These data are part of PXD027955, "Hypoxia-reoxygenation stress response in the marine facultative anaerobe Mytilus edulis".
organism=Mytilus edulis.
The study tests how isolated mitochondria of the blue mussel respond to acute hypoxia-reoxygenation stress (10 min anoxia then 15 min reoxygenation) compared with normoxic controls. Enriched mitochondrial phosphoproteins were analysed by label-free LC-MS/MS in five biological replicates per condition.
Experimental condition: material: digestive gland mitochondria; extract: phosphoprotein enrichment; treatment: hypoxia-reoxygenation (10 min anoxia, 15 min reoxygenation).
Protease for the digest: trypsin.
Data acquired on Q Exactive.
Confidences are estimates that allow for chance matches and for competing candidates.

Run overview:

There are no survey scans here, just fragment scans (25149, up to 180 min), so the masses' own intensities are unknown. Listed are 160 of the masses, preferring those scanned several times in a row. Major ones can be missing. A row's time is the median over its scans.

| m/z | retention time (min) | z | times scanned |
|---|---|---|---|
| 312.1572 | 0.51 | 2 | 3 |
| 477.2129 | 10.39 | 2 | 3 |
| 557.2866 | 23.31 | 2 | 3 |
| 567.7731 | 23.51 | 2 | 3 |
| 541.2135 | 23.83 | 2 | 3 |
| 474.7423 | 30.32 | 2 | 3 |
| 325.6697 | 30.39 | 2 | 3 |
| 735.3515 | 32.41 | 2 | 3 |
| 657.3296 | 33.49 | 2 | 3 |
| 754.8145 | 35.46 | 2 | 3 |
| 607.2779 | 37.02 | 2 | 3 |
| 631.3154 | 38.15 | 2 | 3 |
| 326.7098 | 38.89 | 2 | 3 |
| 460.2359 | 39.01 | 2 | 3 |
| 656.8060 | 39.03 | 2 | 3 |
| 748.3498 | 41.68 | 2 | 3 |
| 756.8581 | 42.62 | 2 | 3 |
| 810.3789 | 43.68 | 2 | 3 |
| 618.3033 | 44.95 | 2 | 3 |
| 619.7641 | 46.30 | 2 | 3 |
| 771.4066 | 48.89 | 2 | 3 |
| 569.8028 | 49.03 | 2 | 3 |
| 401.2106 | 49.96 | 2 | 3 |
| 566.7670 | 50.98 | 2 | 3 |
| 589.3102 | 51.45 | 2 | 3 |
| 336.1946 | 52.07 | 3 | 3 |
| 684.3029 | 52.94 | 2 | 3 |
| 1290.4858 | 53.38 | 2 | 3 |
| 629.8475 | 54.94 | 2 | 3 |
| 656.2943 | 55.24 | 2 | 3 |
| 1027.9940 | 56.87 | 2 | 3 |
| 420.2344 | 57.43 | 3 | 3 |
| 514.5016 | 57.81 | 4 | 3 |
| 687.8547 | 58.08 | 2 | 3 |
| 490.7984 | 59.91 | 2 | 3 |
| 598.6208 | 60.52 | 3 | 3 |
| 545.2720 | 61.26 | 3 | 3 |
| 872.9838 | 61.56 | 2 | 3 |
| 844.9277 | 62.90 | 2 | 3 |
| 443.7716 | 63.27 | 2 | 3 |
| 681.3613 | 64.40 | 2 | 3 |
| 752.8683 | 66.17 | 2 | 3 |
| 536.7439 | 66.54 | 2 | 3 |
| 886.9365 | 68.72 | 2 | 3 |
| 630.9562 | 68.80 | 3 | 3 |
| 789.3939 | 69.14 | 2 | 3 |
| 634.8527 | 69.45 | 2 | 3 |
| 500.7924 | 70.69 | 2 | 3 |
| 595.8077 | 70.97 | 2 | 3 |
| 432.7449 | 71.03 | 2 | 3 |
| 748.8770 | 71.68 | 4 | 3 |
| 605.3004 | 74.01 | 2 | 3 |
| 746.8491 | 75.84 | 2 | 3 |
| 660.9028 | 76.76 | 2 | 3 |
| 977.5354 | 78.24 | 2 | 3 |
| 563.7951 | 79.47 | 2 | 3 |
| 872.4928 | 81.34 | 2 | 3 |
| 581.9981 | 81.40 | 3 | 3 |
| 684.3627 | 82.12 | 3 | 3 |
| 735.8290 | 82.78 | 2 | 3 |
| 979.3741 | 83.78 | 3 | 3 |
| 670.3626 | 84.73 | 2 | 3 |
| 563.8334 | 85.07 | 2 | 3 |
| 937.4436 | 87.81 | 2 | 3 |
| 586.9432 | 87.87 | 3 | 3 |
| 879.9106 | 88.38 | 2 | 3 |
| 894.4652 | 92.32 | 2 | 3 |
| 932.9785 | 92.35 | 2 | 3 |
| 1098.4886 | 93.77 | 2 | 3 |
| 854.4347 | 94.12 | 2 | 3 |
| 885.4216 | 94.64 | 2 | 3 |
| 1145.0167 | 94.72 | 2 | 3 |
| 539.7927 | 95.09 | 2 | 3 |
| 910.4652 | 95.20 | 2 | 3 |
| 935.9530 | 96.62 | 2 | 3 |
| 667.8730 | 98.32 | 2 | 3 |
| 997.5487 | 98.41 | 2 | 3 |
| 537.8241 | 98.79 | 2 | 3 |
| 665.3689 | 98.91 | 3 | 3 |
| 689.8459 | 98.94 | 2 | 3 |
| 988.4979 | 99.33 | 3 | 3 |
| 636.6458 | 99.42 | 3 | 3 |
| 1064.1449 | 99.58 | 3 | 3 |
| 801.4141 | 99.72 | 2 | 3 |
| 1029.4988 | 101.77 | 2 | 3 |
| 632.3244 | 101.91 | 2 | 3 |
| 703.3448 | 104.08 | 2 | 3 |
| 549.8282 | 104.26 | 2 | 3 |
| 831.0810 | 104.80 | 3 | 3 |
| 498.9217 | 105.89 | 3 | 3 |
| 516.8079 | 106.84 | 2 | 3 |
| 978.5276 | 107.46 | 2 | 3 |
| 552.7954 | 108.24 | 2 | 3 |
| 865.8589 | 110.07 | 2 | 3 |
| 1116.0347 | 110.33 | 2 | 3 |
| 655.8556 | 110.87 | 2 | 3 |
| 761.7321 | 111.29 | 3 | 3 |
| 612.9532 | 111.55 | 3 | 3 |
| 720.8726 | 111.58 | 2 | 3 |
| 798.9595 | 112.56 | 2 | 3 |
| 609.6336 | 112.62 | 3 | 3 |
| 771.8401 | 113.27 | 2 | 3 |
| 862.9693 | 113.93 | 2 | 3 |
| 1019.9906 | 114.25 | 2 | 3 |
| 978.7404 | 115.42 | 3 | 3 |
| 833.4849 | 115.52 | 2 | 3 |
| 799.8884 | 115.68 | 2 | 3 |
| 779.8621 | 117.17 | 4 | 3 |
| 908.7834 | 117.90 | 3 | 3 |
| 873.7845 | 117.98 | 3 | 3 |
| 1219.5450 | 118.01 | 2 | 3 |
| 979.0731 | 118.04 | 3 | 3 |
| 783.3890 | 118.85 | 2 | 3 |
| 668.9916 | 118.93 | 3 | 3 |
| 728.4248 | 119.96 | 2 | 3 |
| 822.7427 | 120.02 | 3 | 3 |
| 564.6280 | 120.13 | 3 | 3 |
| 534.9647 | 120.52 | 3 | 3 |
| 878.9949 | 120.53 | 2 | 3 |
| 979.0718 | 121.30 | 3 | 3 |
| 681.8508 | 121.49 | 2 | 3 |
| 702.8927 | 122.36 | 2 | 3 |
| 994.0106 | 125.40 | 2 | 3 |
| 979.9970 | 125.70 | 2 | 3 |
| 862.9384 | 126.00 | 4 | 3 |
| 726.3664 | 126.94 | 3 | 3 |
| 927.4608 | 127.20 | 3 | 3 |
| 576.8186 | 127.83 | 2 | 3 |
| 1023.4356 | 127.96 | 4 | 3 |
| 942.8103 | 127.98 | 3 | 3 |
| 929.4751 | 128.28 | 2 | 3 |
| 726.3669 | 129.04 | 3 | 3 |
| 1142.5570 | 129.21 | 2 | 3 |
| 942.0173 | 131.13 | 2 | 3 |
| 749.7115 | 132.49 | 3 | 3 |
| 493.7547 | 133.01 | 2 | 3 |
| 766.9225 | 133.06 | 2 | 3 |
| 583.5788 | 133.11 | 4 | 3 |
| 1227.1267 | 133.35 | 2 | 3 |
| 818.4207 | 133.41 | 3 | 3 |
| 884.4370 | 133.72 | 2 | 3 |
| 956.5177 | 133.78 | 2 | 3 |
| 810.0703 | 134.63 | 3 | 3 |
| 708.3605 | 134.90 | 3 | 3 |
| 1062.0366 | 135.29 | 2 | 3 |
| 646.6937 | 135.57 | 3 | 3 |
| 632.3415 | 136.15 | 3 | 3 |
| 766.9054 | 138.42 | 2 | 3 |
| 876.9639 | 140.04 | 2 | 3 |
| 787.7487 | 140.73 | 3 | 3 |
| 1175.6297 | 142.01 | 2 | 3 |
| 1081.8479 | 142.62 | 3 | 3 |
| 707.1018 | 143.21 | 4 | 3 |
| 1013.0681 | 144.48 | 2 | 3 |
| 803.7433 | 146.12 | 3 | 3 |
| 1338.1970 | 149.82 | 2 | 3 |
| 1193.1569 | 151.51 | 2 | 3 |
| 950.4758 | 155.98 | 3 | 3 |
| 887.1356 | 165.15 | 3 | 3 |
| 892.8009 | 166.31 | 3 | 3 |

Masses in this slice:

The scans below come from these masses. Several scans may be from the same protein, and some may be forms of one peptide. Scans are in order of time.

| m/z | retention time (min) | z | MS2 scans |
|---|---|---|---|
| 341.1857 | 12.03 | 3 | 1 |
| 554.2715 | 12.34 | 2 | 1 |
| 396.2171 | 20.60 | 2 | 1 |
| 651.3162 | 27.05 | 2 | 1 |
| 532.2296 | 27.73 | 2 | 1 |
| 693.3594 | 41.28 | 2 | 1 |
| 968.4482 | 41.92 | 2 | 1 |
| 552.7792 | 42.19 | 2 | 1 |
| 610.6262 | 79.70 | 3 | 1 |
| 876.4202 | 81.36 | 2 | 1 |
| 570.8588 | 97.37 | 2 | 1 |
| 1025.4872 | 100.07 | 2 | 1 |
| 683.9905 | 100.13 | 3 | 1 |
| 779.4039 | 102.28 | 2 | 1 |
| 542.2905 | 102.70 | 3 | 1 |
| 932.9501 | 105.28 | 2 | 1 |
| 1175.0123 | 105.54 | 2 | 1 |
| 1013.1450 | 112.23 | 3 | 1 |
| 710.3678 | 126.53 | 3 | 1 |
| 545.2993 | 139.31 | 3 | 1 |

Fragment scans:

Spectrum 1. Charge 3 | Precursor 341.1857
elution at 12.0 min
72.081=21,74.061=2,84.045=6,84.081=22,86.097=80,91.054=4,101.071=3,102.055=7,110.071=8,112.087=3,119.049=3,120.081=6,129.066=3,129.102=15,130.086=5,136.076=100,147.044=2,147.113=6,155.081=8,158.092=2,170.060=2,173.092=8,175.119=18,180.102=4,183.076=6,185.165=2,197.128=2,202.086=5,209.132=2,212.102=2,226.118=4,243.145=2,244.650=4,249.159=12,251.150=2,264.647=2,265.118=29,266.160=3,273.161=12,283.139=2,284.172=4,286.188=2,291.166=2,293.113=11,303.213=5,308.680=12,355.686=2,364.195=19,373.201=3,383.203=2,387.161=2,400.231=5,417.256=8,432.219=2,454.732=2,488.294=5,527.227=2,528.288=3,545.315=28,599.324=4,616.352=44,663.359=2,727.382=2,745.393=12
Possible peptides:
* LYEAGANKR: firm, 99%
Fragment ions:
72.081=21 "?",74.061=2 "?",84.045=6 "imm E-H2O",84.081=22 "imm K-NH3",86.097=80 "imm L/I",91.054=4 "?",101.071=3 "internal-AG-CO",102.055=7 "imm E",110.071=8 "?",112.087=3 "imm R-NH3",119.049=3 "?",120.081=6 "?",129.066=3 "internal-AG",129.102=15 "?",130.086=5 "?",136.076=100 "imm Y",147.044=2 "?",147.113=6 "?",155.081=8 "?",158.092=2 "y1-NH3",170.060=2 "?",173.092=8 "?",175.119=18 "y1",180.102=4 "?",183.076=6 "?",185.165=2 "?",197.128=2 "?",202.086=5 "?",209.132=2 "y3²⁺",212.102=2 "?",226.118=4 "?",243.145=2 "internal-NK",244.650=4 "y4²⁺",249.159=12 "a2",251.150=2 "?",264.647=2 "y5-NH3²⁺",265.118=29 "internal-YE-CO",266.160=3 "?",273.161=12 "y5²⁺",283.139=2 "?",284.172=4 "?",286.188=2 "y2-NH3",291.166=2 "?",293.113=11 "internal-YE",303.213=5 "y2",308.680=12 "y6²⁺",355.686=2 "?",364.195=19 "y7-H2O²⁺",373.201=3 "y7²⁺",383.203=2 "?",387.161=2 "?",400.231=5 "y3-NH3",417.256=8 "y3",432.219=2 "?",454.732=2 "y8²⁺",488.294=5 "y4",527.227=2 "?",528.288=3 "y5-NH3",545.315=28 "y5",599.324=4 "y6-NH3",616.352=44 "y6",663.359=2 "?",727.382=2 "y7-H2O",745.393=12 "y7"

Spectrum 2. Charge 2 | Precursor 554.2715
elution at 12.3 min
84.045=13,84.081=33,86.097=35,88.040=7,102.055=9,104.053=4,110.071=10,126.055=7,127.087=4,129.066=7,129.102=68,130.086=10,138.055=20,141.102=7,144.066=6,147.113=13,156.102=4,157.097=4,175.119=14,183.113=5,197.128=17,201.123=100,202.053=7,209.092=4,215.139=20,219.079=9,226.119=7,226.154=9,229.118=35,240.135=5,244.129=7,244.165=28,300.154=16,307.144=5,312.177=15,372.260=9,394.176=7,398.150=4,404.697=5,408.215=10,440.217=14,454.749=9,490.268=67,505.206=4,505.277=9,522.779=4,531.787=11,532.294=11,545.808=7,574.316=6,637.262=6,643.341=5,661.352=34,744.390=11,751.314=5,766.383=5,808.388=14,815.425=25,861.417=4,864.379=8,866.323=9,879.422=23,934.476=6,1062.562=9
Possible peptides:
* DIAM[+15.9949]SSDKPK: firm, 99%
Fragment ions:
84.045=13 "?",84.081=33 "imm K-NH3",86.097=35 "imm L/I",88.040=7 "a1",102.055=9 "?",104.053=4 "imm M",110.071=10 "?",126.055=7 "?",127.087=4 "?",129.066=7 "?",129.102=68 "y1-H2O",130.086=10 "y1-NH3",138.055=20 "?",141.102=7 "?",144.066=6 "?",147.113=13 "y1",156.102=4 "?",157.097=4 "?",175.119=14 "?",183.113=5 "?",197.128=17 "?",201.123=100 "a2",202.053=7 "?",209.092=4 "?",215.139=20 "?",219.079=9 "internal-AM[+15.9949]",226.119=7 "?",226.154=9 "y2-H2O",229.118=35 "b2",240.135=5 "?",244.129=7 "internal-DK",244.165=28 "y2",300.154=16 "b3",307.144=5 "?",312.177=15 "?",372.260=9 "y3",394.176=7 "?",398.150=4 "?",404.697=5 "y7²⁺",408.215=10 "y8-CH4SO²⁺",440.217=14 "y8²⁺",454.749=9 "?",490.268=67 "?",505.206=4 "?",505.277=9 "?",522.779=4 "?",531.787=11 "?",532.294=11 "?",545.808=7 "?",574.316=6 "y5",637.262=6 "?",643.341=5 "y6-H2O",661.352=34 "y6",744.390=11 "y7-CH4SO",751.314=5 "?",766.383=5 "?",808.388=14 "y7",815.425=25 "y8-CH4SO",861.417=4 "y8-H2O",864.379=8 "b8",866.323=9 "?",879.422=23 "y8",934.476=6 "?",1062.562=9 "?"

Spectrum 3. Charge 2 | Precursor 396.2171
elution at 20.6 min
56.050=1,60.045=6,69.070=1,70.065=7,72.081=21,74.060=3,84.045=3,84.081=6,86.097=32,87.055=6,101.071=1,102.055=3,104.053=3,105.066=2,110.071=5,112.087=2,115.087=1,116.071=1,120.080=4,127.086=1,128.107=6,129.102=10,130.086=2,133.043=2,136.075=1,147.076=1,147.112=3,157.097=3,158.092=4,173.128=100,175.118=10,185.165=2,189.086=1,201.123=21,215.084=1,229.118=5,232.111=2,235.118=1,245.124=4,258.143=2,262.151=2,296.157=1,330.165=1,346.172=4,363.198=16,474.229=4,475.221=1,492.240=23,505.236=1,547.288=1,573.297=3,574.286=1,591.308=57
Possible peptides:
* SIVETSR: firm, 98%
Fragment ions:
56.050=1 "?",60.045=6 "a1",69.070=1 "?",70.065=7 "?",72.081=21 "imm V",74.060=3 "imm T",84.045=3 "imm E-H2O",84.081=6 "?",86.097=32 "imm L/I",87.055=6 "?",101.071=1 "?",102.055=3 "imm E",104.053=3 "?",105.066=2 "?",110.071=5 "?",112.087=2 "imm R-NH3",115.087=1 "?",116.071=1 "?",120.080=4 "?",127.086=1 "?",128.107=6 "?",129.102=10 "?",130.086=2 "?",133.043=2 "?",136.075=1 "?",147.076=1 "?",147.112=3 "?",157.097=3 "?",158.092=4 "y1-NH3",173.128=100 "a2",175.118=10 "y1",185.165=2 "?",189.086=1 "internal-TS",201.123=21 "b2",215.084=1 "?",229.118=5 "internal-VE",232.111=2 "?",235.118=1 "?",245.124=4 "y2-NH3",258.143=2 "?",262.151=2 "y2",296.157=1 "y5²⁺",330.165=1 "internal-VET",346.172=4 "y3-NH3",363.198=16 "y3",474.229=4 "y4-H2O",475.221=1 "?",492.240=23 "y4",505.236=1 "?",547.288=1 "?",573.297=3 "y5-H2O",574.286=1 "y5-NH3",591.308=57 "y5"

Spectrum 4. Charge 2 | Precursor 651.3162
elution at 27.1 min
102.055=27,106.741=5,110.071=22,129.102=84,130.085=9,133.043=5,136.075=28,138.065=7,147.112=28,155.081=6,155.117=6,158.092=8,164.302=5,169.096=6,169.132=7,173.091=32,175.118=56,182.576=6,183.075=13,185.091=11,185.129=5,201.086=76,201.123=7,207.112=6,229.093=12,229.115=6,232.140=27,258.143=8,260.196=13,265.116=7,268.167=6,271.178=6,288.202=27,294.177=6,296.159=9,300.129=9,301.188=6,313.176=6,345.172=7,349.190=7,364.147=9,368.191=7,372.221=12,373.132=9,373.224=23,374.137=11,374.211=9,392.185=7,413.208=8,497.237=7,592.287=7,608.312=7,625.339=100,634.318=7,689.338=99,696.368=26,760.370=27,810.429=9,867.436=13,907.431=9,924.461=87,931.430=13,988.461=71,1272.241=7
Possible peptides:
* EAIGGNAPAM[+15.9949]AQR: firm, 99%
Fragment ions:
102.055=27 "a1",106.741=5 "?",110.071=22 "?",129.102=84 "?",130.085=9 "?",133.043=5 "?",136.075=28 "?",138.065=7 "?",147.112=28 "?",155.081=6 "?",155.117=6 "?",158.092=8 "y1-NH3",164.302=5 "?",169.096=6 "?",169.132=7 "?",173.091=32 "a2",175.118=56 "y1",182.576=6 "?",183.075=13 "b2-H2O",185.091=11 "?",185.129=5 "?",201.086=76 "b2",201.123=7 "?",207.112=6 "?",229.093=12 "internal-GGN",229.115=6 "?",232.140=27 "?",258.143=8 "?",260.196=13 "?",265.116=7 "?",268.167=6 "?",271.178=6 "?",288.202=27 "?",294.177=6 "?",296.159=9 "b3-H2O",300.129=9 "internal-GGNA",301.188=6 "?",313.176=6 "?",345.172=7 "y6²⁺",349.190=7 "?",364.147=9 "?",368.191=7 "?",372.221=12 "?",373.132=9 "?",373.224=23 "?",374.137=11 "?",374.211=9 "y3",392.185=7 "?",413.208=8 "?",497.237=7 "?",592.287=7 "y5",608.312=7 "?",625.339=100 "y6-CH4SO",634.318=7 "?",689.338=99 "y6",696.368=26 "?",760.370=27 "y7",810.429=9 "?",867.436=13 "y9-CH4SO",907.431=9 "?",924.461=87 "y10-CH4SO",931.430=13 "y9",988.461=71 "y10",1272.241=7 "?"

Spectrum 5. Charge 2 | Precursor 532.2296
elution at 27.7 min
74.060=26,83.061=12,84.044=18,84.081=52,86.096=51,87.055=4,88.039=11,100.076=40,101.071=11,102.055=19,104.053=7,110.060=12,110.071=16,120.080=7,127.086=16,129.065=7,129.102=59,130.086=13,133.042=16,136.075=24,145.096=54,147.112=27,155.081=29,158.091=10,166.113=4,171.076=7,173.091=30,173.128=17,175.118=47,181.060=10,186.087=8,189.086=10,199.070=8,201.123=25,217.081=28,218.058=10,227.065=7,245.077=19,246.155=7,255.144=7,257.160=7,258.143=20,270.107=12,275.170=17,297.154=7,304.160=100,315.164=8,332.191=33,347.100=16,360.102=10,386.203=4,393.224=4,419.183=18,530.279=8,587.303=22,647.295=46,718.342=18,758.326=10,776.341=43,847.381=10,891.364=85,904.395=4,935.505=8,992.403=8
Possible peptides:
* ATDEDLDER: firm, 99%
Fragment ions:
74.060=26 "imm T",83.061=12 "?",84.044=18 "imm E-H2O",84.081=52 "?",86.096=51 "imm L/I",87.055=4 "?",88.039=11 "imm D",100.076=40 "?",101.071=11 "?",102.055=19 "imm E",104.053=7 "?",110.060=12 "?",110.071=16 "?",120.080=7 "?",127.086=16 "?",129.065=7 "?",129.102=59 "?",130.086=13 "?",133.042=16 "?",136.075=24 "?",145.096=54 "a2",147.112=27 "?",155.081=29 "b2-H2O",158.091=10 "y1-NH3",166.113=4 "?",171.076=7 "?",173.091=30 "b2",173.128=17 "?",175.118=47 "y1",181.060=10 "?",186.087=8 "?",189.086=10 "internal-TD-CO",199.070=8 "internal-TD-H2O",201.123=25 "?",217.081=28 "internal-TD",218.058=10 "?",227.065=7 "internal-DE-H2O",245.077=19 "internal-DE",246.155=7 "?",255.144=7 "?",257.160=7 "?",258.143=20 "?",270.107=12 "b3-H2O",275.170=17 "?",297.154=7 "?",304.160=100 "y2",315.164=8 "?",332.191=33 "?",347.100=16 "?",360.102=10 "internal-DED",386.203=4 "?",393.224=4 "?",419.183=18 "y3",530.279=8 "?",587.303=22 "?",647.295=46 "y5",718.342=18 "?",758.326=10 "y6-H2O",776.341=43 "y6",847.381=10 "?",891.364=85 "y7",904.395=4 "?",935.505=8 "?",992.403=8 "y8"

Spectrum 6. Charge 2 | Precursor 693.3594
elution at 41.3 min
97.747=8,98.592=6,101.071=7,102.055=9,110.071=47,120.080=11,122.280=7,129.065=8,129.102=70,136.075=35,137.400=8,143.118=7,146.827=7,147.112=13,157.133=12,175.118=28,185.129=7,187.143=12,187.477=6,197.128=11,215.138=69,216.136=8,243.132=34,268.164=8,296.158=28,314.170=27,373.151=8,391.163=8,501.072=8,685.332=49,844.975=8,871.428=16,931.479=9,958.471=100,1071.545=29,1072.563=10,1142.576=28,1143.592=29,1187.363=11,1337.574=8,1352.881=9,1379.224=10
Possible peptides: no peptide assigned

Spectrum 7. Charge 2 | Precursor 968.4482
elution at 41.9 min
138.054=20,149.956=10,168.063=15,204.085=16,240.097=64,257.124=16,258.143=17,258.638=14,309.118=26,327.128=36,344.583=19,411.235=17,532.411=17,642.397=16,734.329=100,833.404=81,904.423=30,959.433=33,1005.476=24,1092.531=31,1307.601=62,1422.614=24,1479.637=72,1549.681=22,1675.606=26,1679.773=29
Possible peptides:
* QQSLGDGGTSTAVSNEEQK: firm, 99%
Fragment ions:
138.054=20 "?",149.956=10 "?",168.063=15 "?",204.085=16 "?",240.097=64 "b2-NH3",257.124=16 "b2",258.143=17 "y2-NH3",258.638=14 "?",309.118=26 "?",327.128=36 "b3-NH3",344.583=19 "?",411.235=17 "?",532.411=17 "?",642.397=16 "?",734.329=100 "y6",833.404=81 "y7",904.423=30 "y8",959.433=33 "precursor-H2O²⁺",1005.476=24 "y9",1092.531=31 "y10",1307.601=62 "y13",1422.614=24 "y14",1479.637=72 "y15",1549.681=22 "?",1675.606=26 "?",1679.773=29 "y17"

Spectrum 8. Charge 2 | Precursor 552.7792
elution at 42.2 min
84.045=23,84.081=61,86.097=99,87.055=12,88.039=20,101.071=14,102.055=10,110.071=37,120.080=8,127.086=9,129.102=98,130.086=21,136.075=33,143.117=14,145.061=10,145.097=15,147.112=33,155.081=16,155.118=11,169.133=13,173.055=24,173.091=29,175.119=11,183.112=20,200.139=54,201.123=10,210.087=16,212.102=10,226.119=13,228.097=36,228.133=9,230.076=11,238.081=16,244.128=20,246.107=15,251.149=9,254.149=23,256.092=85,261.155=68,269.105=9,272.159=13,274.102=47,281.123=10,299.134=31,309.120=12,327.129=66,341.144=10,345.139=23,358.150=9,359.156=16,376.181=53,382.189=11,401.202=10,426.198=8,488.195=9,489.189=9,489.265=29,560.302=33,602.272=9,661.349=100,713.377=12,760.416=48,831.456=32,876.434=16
Possible peptides:
* DGTAVTAIDNK: firm, 99%
Fragment ions:
84.045=23 "?",84.081=61 "imm K-NH3",86.097=99 "imm L/I",87.055=12 "imm N",88.039=20 "a1",101.071=14 "?",102.055=10 "?",110.071=37 "?",120.080=8 "?",127.086=9 "?",129.102=98 "y1-H2O",130.086=21 "y1-NH3",136.075=33 "?",143.117=14 "?",145.061=10 "a2",145.097=15 "internal-TA-CO",147.112=33 "y1",155.081=16 "internal-TA-H2O",155.118=11 "?",169.133=13 "?",173.055=24 "b2",173.091=29 "internal-TA",175.119=11 "?",183.112=20 "internal-VT-H2O",200.139=54 "?",201.123=10 "internal-VT",210.087=16 "?",212.102=10 "?",226.119=13 "?",228.097=36 "?",228.133=9 "?",230.076=11 "internal-DN",238.081=16 "?",244.128=20 "y2-NH3",246.107=15 "a3",251.149=9 "?",254.149=23 "internal-TAV-H2O",256.092=85 "b3-H2O",261.155=68 "y2",269.105=9 "?",272.159=13 "internal-TAV",274.102=47 "b3",281.123=10 "?",299.134=31 "?",309.120=12 "?",327.129=66 "b4-H2O",341.144=10 "?",345.139=23 "b4",358.150=9 "?",359.156=16 "y3-NH3",376.181=53 "y3",382.189=11 "?",401.202=10 "internal-TAID",426.198=8 "b5-H2O",488.195=9 "?",489.189=9 "?",489.265=29 "y4",560.302=33 "y5",602.272=9 "?",661.349=100 "y6",713.377=12 "?",760.416=48 "y7",831.456=32 "y8",876.434=16 "?"

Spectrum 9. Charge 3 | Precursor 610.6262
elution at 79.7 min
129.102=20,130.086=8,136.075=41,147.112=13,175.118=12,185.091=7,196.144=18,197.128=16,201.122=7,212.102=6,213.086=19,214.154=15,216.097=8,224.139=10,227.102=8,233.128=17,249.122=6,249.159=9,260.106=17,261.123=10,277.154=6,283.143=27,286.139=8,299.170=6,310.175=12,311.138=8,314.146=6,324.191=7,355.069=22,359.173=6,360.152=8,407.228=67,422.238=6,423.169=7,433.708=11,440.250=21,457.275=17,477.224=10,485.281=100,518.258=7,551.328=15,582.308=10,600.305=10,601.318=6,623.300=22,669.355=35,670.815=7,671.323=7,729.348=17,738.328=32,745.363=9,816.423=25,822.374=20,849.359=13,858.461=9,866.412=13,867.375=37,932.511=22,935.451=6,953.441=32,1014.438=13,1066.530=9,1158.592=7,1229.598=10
Possible peptides:
* KITNPDFFEDSEPYK: fair, 75%
* none of these: speculative, 25%
Fragment ions:
129.102=20 "y1-H2O",130.086=8 "y1-NH3",136.075=41 "imm Y",147.112=13 "y1",175.118=12 "?",185.091=7 "?",196.144=18 "?",197.128=16 "?",201.122=7 "?",212.102=6 "?",213.086=19 "?",214.154=15 "?",216.097=8 "?",224.139=10 "?",227.102=8 "?",233.128=17 "?",249.122=6 "?",249.159=9 "?",260.106=17 "?",261.123=10 "?",277.154=6 "?",283.143=27 "?",286.139=8 "?",299.170=6 "?",310.175=12 "y2",311.138=8 "?",314.146=6 "?",324.191=7 "?",355.069=22 "?",359.173=6 "?",360.152=8 "internal-PDF",407.228=67 "y3",422.238=6 "?",423.169=7 "?",433.708=11 "?",440.250=21 "b4-NH3",457.275=17 "b4",477.224=10 "?",485.281=100 "?",518.258=7 "y4-H2O",551.328=15 "?",582.308=10 "?",600.305=10 "?",601.318=6 "?",623.300=22 "y5",669.355=35 "b6",670.815=7 "?",671.323=7 "?",729.348=17 "?",738.328=32 "y6",745.363=9 "?",816.423=25 "b7",822.374=20 "?",849.359=13 "y7-H2O",858.461=9 "?",866.412=13 "?",867.375=37 "y7",932.511=22 "?",935.451=6 "?",953.441=32 "?",1014.438=13 "y8",1066.530=9 "?",1158.592=7 "?",1229.598=10 "?"

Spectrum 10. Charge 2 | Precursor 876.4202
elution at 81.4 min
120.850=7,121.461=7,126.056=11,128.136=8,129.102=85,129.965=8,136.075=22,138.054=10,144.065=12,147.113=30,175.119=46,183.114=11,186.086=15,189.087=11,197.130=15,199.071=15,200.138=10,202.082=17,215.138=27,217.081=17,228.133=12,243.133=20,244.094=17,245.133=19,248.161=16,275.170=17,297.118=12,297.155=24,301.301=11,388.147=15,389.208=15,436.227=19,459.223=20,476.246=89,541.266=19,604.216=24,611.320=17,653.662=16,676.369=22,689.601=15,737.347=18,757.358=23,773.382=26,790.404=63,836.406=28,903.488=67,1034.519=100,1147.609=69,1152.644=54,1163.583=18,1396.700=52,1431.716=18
Possible peptides: no confident match

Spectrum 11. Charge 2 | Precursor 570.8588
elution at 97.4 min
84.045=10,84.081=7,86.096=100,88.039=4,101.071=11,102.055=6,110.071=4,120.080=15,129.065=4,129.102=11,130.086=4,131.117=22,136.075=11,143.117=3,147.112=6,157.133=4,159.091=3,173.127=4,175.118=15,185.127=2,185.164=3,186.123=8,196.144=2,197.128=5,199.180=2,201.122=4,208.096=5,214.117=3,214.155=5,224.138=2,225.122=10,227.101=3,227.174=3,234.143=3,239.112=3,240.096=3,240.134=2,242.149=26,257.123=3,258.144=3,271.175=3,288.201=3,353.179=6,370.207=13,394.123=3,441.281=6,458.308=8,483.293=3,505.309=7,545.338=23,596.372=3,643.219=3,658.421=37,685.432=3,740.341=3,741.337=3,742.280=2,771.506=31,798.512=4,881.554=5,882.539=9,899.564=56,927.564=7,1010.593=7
Possible peptides:
* LQQILSGLLR: firm, 99%
Fragment ions:
84.045=10 "imm Q-NH3",84.081=7 "?",86.096=100 "imm L/I",88.039=4 "?",101.071=11 "imm Q",102.055=6 "?",110.071=4 "?",120.080=15 "?",129.065=4 "?",129.102=11 "?",130.086=4 "?",131.117=22 "?",136.075=11 "?",143.117=3 "?",147.112=6 "?",157.133=4 "?",159.091=3 "?",173.127=4 "internal-LS-CO",175.118=15 "y1",185.127=2 "?",185.164=3 "?",186.123=8 "?",196.144=2 "?",197.128=5 "?",199.180=2 "internal-IL-CO",201.122=4 "internal-LS",208.096=5 "?",214.117=3 "?",214.155=5 "a2",224.138=2 "b2-H2O",225.122=10 "b2-NH3",227.101=3 "?",227.174=3 "internal-IL",234.143=3 "?",239.112=3 "?",240.096=3 "?",240.134=2 "internal-LSG-H2O",242.149=26 "b2",257.123=3 "internal-QQ",258.144=3 "internal-LSG",271.175=3 "y2-NH3",288.201=3 "y2",353.179=6 "b3-NH3",370.207=13 "b3",394.123=3 "?",441.281=6 "y4-NH3",458.308=8 "y4",483.293=3 "b4",505.309=7 "y9-H2O²⁺",545.338=23 "y5",596.372=3 "b5",643.219=3 "?",658.421=37 "y6",685.432=3 "?",740.341=3 "?",741.337=3 "?",742.280=2 "?",771.506=31 "y7",798.512=4 "?",881.554=5 "y8-H2O",882.539=9 "y8-NH3",899.564=56 "y8",927.564=7 "?",1010.593=7 "y9-NH3"

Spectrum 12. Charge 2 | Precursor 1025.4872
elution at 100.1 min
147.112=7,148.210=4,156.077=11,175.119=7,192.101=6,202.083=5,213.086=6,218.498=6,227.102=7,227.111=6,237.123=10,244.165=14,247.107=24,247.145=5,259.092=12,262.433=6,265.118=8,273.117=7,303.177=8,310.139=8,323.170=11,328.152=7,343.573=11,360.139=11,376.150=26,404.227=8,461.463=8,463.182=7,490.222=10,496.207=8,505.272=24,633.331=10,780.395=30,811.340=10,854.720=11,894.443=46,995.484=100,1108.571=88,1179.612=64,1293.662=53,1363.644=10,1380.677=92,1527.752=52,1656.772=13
Possible peptides:
* YTEEFSNALTNFQTTQR: good, 90%
Fragment ions:
147.112=7 "?",148.210=4 "?",156.077=11 "?",175.119=7 "y1",192.101=6 "?",202.083=5 "internal-SN",213.086=6 "?",218.498=6 "?",227.102=7 "?",227.111=6 "?",237.123=10 "a2",244.165=14 "?",247.107=24 "b2-H2O",247.145=5 "?",259.092=12 "internal-EE",262.433=6 "?",265.118=8 "b2",273.117=7 "internal-SNA",303.177=8 "y2",310.139=8 "?",323.170=11 "?",328.152=7 "?",343.573=11 "?",360.139=11 "internal-TEE",376.150=26 "b3-H2O",404.227=8 "y3",461.463=8 "?",463.182=7 "?",490.222=10 "?",496.207=8 "?",505.272=24 "y4",633.331=10 "y5",780.395=30 "y6",811.340=10 "?",854.720=11 "?",894.443=46 "y7",995.484=100 "y8",1108.571=88 "y9",1179.612=64 "y10",1293.662=53 "y11",1363.644=10 "y12-NH3",1380.677=92 "y12",1527.752=52 "y13",1656.772=13 "y14"

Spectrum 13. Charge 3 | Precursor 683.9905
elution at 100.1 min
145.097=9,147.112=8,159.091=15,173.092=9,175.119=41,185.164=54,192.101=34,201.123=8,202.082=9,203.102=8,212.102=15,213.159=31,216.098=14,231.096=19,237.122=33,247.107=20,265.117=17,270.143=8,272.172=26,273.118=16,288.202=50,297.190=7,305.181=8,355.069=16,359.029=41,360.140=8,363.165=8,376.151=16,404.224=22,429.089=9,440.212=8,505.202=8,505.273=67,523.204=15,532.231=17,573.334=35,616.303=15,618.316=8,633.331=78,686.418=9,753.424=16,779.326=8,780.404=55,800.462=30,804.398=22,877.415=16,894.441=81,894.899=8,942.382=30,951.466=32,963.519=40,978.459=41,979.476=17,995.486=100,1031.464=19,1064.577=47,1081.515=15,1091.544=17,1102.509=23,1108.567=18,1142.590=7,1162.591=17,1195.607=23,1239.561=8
The same neutral mass as scan 12, at another charge and at about the same time. Recurring here: scan 12's y1, y3, y4, y5, y6, y7, y8 and y9.
Possible peptides:
* YTEEFSNALTNFQTTQR: firm, 99%
Fragment ions:
145.097=9 "?",147.112=8 "?",159.091=15 "?",173.092=9 "?",175.119=41 "y1",185.164=54 "?",192.101=34 "?",201.123=8 "?",202.082=9 "internal-SN",203.102=8 "internal-TT",212.102=15 "?",213.159=31 "?",216.098=14 "internal-TN",231.096=19 "internal-TE",237.122=33 "a2",247.107=20 "b2-H2O",265.117=17 "b2",270.143=8 "?",272.172=26 "?",273.118=16 "internal-SNA",288.202=50 "?",297.190=7 "?",305.181=8 "?",355.069=16 "?",359.029=41 "?",360.140=8 "internal-TEE",363.165=8 "internal-TNF",376.151=16 "b3-H2O",404.224=22 "y3",429.089=9 "?",440.212=8 "?",505.202=8 "?",505.273=67 "y4",523.204=15 "b4",532.231=17 "?",573.334=35 "?",616.303=15 "y5-NH3",618.316=8 "?",633.331=78 "y5",686.418=9 "?",753.424=16 "?",779.326=8 "?",780.404=55 "y6",800.462=30 "?",804.398=22 "?",877.415=16 "y7-NH3",894.441=81 "y7",894.899=8 "?",942.382=30 "b8",951.466=32 "?",963.519=40 "?",978.459=41 "y8-NH3",979.476=17 "?",995.486=100 "y8",1031.464=19 "?",1064.577=47 "?",1081.515=15 "?",1091.544=17 "y9-NH3",1102.509=23 "?",1108.567=18 "y9",1142.590=7 "?",1162.591=17 "y10-NH3",1195.607=23 "?",1239.561=8 "?"
Probably co-isolated: LVIPGGIDTHTHM[+15.9949]QLPFM[+15.9949]GTHAVDDFYSGTK (5+, m/z 684.33): y1 147.112 | b2 213.159 | y3 305.181 | y9 1031.464 | y10 1102.509 | y11 1239.561

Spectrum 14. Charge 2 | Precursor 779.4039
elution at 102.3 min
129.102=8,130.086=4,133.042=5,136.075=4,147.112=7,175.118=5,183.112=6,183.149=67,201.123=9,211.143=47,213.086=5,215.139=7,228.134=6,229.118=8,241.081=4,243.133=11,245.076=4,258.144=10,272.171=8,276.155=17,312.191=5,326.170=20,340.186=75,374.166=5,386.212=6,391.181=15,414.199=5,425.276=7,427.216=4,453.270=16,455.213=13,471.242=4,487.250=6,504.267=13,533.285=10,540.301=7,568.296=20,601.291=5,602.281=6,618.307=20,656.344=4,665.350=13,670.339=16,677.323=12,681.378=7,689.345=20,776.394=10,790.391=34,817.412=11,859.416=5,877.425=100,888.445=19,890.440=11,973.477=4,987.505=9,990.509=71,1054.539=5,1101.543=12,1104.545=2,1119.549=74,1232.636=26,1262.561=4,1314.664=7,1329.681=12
Possible peptides: unknown
Several fragments fit a peptide of similar m/z: KGSEGFAVNLC[+57.0215]C[+57.0215]GEDDDC[+57.0215]DVAFHFNPR (4+, m/z 779.83): y1 175.118 | y2 272.171 | y3 386.212 | y4 533.285 | y5 670.339 | b7 677.323 | b8 776.394 | y6 817.412 | y7 888.445 | b9 890.440

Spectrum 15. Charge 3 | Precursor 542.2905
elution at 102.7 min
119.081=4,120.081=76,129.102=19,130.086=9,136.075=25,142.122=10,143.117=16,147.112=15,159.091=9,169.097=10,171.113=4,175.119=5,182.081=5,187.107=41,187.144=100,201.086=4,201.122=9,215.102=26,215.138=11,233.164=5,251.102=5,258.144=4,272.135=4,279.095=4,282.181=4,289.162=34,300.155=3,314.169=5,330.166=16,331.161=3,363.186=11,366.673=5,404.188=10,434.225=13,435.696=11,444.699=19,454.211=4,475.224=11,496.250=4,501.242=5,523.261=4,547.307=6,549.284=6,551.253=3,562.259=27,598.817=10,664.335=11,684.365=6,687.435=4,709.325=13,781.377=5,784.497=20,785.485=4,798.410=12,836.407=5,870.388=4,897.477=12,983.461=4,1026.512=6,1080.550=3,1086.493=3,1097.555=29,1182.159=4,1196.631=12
Possible peptides:
* TIDVVAEVNHLASEK: firm, 99%
Fragment ions:
119.081=4 "?",120.081=76 "?",129.102=19 "y1-H2O",130.086=9 "y1-NH3",136.075=25 "?",142.122=10 "?",143.117=16 "?",147.112=15 "y1",159.091=9 "?",169.097=10 "?",171.113=4 "?",175.119=5 "?",182.081=5 "?",187.107=41 "?",187.144=100 "a2",201.086=4 "?",201.122=9 "?",215.102=26 "?",215.138=11 "b2",233.164=5 "?",251.102=5 "?",258.144=4 "y2-H2O",272.135=4 "?",279.095=4 "?",282.181=4 "?",289.162=34 "?",300.155=3 "internal-VAE",314.169=5 "internal-DVV",330.166=16 "b3",331.161=3 "?",363.186=11 "y3",366.673=5 "?",404.188=10 "?",434.225=13 "y4",435.696=11 "?",444.699=19 "?",454.211=4 "?",475.224=11 "?",496.250=4 "?",501.242=5 "?",523.261=4 "?",547.307=6 "y5",549.284=6 "y10²⁺",551.253=3 "?",562.259=27 "?",598.817=10 "y11²⁺",664.335=11 "?",684.365=6 "y6",687.435=4 "?",709.325=13 "?",781.377=5 "y7-NH3",784.497=20 "?",785.485=4 "?",798.410=12 "y7",836.407=5 "?",870.388=4 "?",897.477=12 "y8",983.461=4 "?",1026.512=6 "y9",1080.550=3 "?",1086.493=3 "?",1097.555=29 "y10",1182.159=4 "?",1196.631=12 "y11"

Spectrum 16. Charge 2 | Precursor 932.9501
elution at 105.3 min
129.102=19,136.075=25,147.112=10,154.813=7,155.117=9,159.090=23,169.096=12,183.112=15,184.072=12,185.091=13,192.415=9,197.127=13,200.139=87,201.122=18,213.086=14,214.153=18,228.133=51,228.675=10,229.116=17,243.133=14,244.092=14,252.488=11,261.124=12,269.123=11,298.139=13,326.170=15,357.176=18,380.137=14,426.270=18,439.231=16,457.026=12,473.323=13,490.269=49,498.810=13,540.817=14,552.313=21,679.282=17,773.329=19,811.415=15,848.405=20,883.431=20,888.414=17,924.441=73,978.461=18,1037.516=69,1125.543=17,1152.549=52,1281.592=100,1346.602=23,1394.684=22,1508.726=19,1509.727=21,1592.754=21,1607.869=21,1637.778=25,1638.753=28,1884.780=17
Possible peptides:
* NIENIEDINEELYTR: firm, 99%
Fragment ions:
129.102=19 "?",136.075=25 "imm Y",147.112=10 "?",154.813=7 "?",155.117=9 "?",159.090=23 "?",169.096=12 "?",183.112=15 "?",184.072=12 "?",185.091=13 "?",192.415=9 "?",197.127=13 "?",200.139=87 "a2",201.122=18 "internal-DI-CO",213.086=14 "?",214.153=18 "?",228.133=51 "b2",228.675=10 "?",229.116=17 "internal-DI",243.133=14 "internal-IE",244.092=14 "internal-EN",252.488=11 "?",261.124=12 "?",269.123=11 "?",298.139=13 "?",326.170=15 "?",357.176=18 "b3",380.137=14 "?",426.270=18 "?",439.231=16 "y3",457.026=12 "?",473.323=13 "?",490.269=49 "?",498.810=13 "?",540.817=14 "?",552.313=21 "y4",679.282=17 "?",773.329=19 "?",811.415=15 "?",848.405=20 "?",883.431=20 "?",888.414=17 "?",924.441=73 "y7",978.461=18 "?",1037.516=69 "y8",1125.543=17 "?",1152.549=52 "y9",1281.592=100 "y10",1346.602=23 "?",1394.684=22 "y11",1508.726=19 "y12",1509.727=21 "y12+i",1592.754=21 "?",1607.869=21 "?",1637.778=25 "y13",1638.753=28 "?",1884.780=17 "?"

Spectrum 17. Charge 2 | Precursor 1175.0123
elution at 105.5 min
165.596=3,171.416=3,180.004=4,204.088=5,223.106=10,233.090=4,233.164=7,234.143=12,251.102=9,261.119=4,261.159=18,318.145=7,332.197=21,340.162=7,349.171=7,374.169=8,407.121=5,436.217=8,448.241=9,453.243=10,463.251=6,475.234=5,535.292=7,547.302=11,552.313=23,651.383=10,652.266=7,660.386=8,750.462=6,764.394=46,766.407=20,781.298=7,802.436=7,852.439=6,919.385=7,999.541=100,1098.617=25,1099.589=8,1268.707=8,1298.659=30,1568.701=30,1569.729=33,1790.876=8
Possible peptides:
* YPFEDEPQEDFTSPGFSQTK: good, 90%
Fragment ions:
165.596=3 "?",171.416=3 "?",180.004=4 "?",204.088=5 "?",223.106=10 "?",233.090=4 "?",233.164=7 "?",234.143=12 "?",251.102=9 "?",261.119=4 "b2",261.159=18 "?",318.145=7 "?",332.197=21 "?",340.162=7 "?",349.171=7 "?",374.169=8 "?",407.121=5 "?",436.217=8 "?",448.241=9 "?",453.243=10 "?",463.251=6 "y4",475.234=5 "?",535.292=7 "?",547.302=11 "?",552.313=23 "?",651.383=10 "?",652.266=7 "b5",660.386=8 "?",750.462=6 "?",764.394=46 "y7",766.407=20 "?",781.298=7 "b6",802.436=7 "?",852.439=6 "?",919.385=7 "?",999.541=100 "?",1098.617=25 "?",1099.589=8 "?",1268.707=8 "?",1298.659=30 "?",1568.701=30 "y14",1569.729=33 "?",1790.876=8 "?"

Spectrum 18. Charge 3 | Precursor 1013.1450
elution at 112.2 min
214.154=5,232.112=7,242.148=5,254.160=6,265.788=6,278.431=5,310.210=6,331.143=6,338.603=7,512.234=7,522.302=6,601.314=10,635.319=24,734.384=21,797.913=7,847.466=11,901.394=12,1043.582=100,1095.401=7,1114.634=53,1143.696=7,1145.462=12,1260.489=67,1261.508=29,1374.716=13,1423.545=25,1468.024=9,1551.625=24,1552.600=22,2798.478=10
Possible peptides:
* RPVSC[+57.0215]WDEDDYQIC[+57.0215]VAPVLVC[+57.0215]TQVK: good, 90%
Fragment ions:
214.154=5 "internal-QI-CO",232.112=7 "?",242.148=5 "internal-QI",254.160=6 "b2",265.788=6 "?",278.431=5 "?",310.210=6 "internal-PVL",331.143=6 "internal-C[+57.0215]VA",338.603=7 "?",512.234=7 "?",522.302=6 "y9²⁺",601.314=10 "?",635.319=24 "y5",734.384=21 "y6",797.913=7 "?",847.466=11 "y7",901.394=12 "b7",1043.582=100 "y9",1095.401=7 "?",1114.634=53 "y10",1143.696=7 "?",1145.462=12 "b9",1260.489=67 "b10",1261.508=29 "?",1374.716=13 "?",1423.545=25 "b11",1468.024=9 "?",1551.625=24 "b12",1552.600=22 "?",2798.478=10 "?"

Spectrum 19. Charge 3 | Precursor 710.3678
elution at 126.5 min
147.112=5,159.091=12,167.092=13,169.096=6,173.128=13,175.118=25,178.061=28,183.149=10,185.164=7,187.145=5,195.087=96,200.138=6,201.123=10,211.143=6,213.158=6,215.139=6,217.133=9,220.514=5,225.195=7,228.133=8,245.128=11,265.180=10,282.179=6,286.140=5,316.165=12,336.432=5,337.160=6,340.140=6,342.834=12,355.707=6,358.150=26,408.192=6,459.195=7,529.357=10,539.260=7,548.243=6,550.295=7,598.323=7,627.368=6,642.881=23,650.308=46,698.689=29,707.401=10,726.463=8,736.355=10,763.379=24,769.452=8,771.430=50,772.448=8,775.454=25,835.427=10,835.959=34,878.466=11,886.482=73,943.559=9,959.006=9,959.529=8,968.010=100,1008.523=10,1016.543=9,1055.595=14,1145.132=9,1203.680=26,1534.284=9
Possible peptides:
* GHYTEGAELVESVLDVVRR: firm, 99%
Fragment ions:
147.112=5 "?",159.091=12 "?",167.092=13 "a2",169.096=6 "?",173.128=13 "?",175.118=25 "y1",178.061=28 "?",183.149=10 "?",185.164=7 "internal-LV-CO",187.145=5 "?",195.087=96 "b2",200.138=6 "?",201.123=10 "?",211.143=6 "?",213.158=6 "internal-LV",215.139=6 "?",217.133=9 "?",220.514=5 "?",225.195=7 "?",228.133=8 "?",245.128=11 "?",265.180=10 "y4²⁺",282.179=6 "?",286.140=5 "?",316.165=12 "?",336.432=5 "?",337.160=6 "?",340.140=6 "b3-H2O",342.834=12 "?",355.707=6 "?",358.150=26 "b3",408.192=6 "?",459.195=7 "b4",529.357=10 "y4",539.260=7 "?",548.243=6 "?",550.295=7 "?",598.323=7 "?",627.368=6 "y5-NH3",642.881=23 "y11²⁺",650.308=46 "?",698.689=29 "?",707.401=10 "y12²⁺",726.463=8 "?",736.355=10 "?",763.379=24 "?",769.452=8 "?",771.430=50 "y14²⁺",772.448=8 "?",775.454=25 "?",835.427=10 "?",835.959=34 "y15²⁺",878.466=11 "?",886.482=73 "y16²⁺",943.559=9 "y8",959.006=9 "y17-H2O²⁺",959.529=8 "?",968.010=100 "y17²⁺",1008.523=10 "?",1016.543=9 "?",1055.595=14 "y9-NH3",1145.132=9 "?",1203.680=26 "?",1534.284=9 "?"

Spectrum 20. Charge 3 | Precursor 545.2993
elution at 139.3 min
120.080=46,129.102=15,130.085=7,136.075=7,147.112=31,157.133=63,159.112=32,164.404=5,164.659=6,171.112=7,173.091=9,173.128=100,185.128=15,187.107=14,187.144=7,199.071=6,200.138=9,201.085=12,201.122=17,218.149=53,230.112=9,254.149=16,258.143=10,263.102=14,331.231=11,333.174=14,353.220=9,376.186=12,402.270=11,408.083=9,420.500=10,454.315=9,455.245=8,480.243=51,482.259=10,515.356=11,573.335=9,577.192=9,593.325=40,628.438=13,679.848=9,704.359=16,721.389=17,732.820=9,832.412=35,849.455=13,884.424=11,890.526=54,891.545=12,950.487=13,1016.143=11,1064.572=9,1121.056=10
Possible peptides:
* ALSVAELTQQIFDAK: firm, 99%
Fragment ions:
120.080=46 "imm F",129.102=15 "y1-H2O",130.085=7 "y1-NH3",136.075=7 "?",147.112=31 "y1",157.133=63 "a2",159.112=32 "internal-SV-CO",164.404=5 "?",164.659=6 "?",171.112=7 "internal-VA",173.091=9 "internal-AE-CO",173.128=100 "?",185.128=15 "b2",187.107=14 "internal-SV",187.144=7 "?",199.071=6 "?",200.138=9 "y2-H2O",201.085=12 "internal-AE",201.122=17 "y2-NH3",218.149=53 "y2",230.112=9 "internal-TQ",254.149=16 "b3-H2O",258.143=10 "internal-SVA",263.102=14 "internal-FD",331.231=11 "?",333.174=14 "y3",353.220=9 "b4-H2O",376.186=12 "internal-IFD",402.270=11 "?",408.083=9 "?",420.500=10 "?",454.315=9 "?",455.245=8 "?",480.243=51 "y4",482.259=10 "?",515.356=11 "?",573.335=9 "?",577.192=9 "?",593.325=40 "y5",628.438=13 "?",679.848=9 "?",704.359=16 "y6-NH3",721.389=17 "y6",732.820=9 "?",832.412=35 "y7-NH3",849.455=13 "?",884.424=11 "?",890.526=54 "?",891.545=12 "?",950.487=13 "y8",1016.143=11 "?",1064.572=9 "?",1121.056=10 "?"

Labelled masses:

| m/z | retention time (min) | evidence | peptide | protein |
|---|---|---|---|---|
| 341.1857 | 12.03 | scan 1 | LYEAGANKR | Proteasome subunit alpha type (A0A8S3STA3) |
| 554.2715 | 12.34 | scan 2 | DIAM[+15.9949]SSDKPK | COPS7 (A0A8S3UTK1) |
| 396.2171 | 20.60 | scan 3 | SIVETSR | Proteasome subunit alpha type (A0A8S3STA3) |
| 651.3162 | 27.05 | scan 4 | EAIGGNAPAM[+15.9949]AQR | ADPGK (A0A8S3THE2) |
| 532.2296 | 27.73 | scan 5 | ATDEDLDER | Uncharacterized protein (A0A8S3UM90) |
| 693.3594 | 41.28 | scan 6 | unassigned | - |
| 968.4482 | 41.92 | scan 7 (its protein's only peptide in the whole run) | QQSLGDGGTSTAVSNEEQK | Protein furry C-terminal domain-containing protein (A0A8S3T608) (rests on one peptide) |
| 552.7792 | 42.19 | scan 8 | DGTAVTAIDNK | Citrate synthase (A0A8S3QET5) |
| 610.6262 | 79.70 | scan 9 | KITNPDFFEDSEPYK (uncertain) | - |
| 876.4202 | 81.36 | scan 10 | unassigned | - |
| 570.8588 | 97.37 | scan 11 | LQQILSGLLR | ADPGK (A0A8S3THE2) |
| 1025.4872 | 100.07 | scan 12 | YTEEFSNALTNFQTTQR | STX7 (A0A8S3PSF1) |
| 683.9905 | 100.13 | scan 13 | YTEEFSNALTNFQTTQR | STX7 (A0A8S3PSF1) |
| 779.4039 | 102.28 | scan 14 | unassigned | - |
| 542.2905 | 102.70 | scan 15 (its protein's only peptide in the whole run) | TIDVVAEVNHLASEK | Voltage-gated hydrogen channel 1 (A0A8S3TPU6) (rests on one peptide) |
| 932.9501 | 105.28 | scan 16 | NIENIEDINEELYTR | CASP2 (A0A8S3PZP5) |
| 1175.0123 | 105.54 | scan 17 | YPFEDEPQEDFTSPGFSQTK | STX7 (A0A8S3PSF1) |
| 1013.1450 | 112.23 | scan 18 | RPVSC[+57.0215]WDEDDYQIC[+57.0215]VAPVLVC[+57.0215]TQVK | ADPGK (A0A8S3THE2) |
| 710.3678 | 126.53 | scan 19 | GHYTEGAELVESVLDVVRR | Tubulin beta chain (A0A8S3QAI2) |
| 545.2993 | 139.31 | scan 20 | ALSVAELTQQIFDAK | Tubulin beta chain (A0A8S3QAI2) |

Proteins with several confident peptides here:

- Scans 1 and 3: 2 peptides of Proteasome subunit alpha type (MEDL_35177, A0A8S3STA3). These scans cover residues 58-66 and 87-93 of its 255 residues.
- Scans 4, 11 and 18: 3 peptides of ADPGK (MEDL_43337, A0A8S3THE2). These scans cover residues 35-44, 136-148 and 433-457 of its 476 residues.
- Scans 12, 13 and 17: 2 peptides of STX7 (MEDL_2461, A0A8S3PSF1). These scans cover residues 312-328 and 350-369 of its 495 residues.
- Scans 19 and 20: 2 peptides of Tubulin beta chain (MEDL_7407, A0A8S3QAI2). These scans cover residues 104-122 and 283-297 of its 449 residues.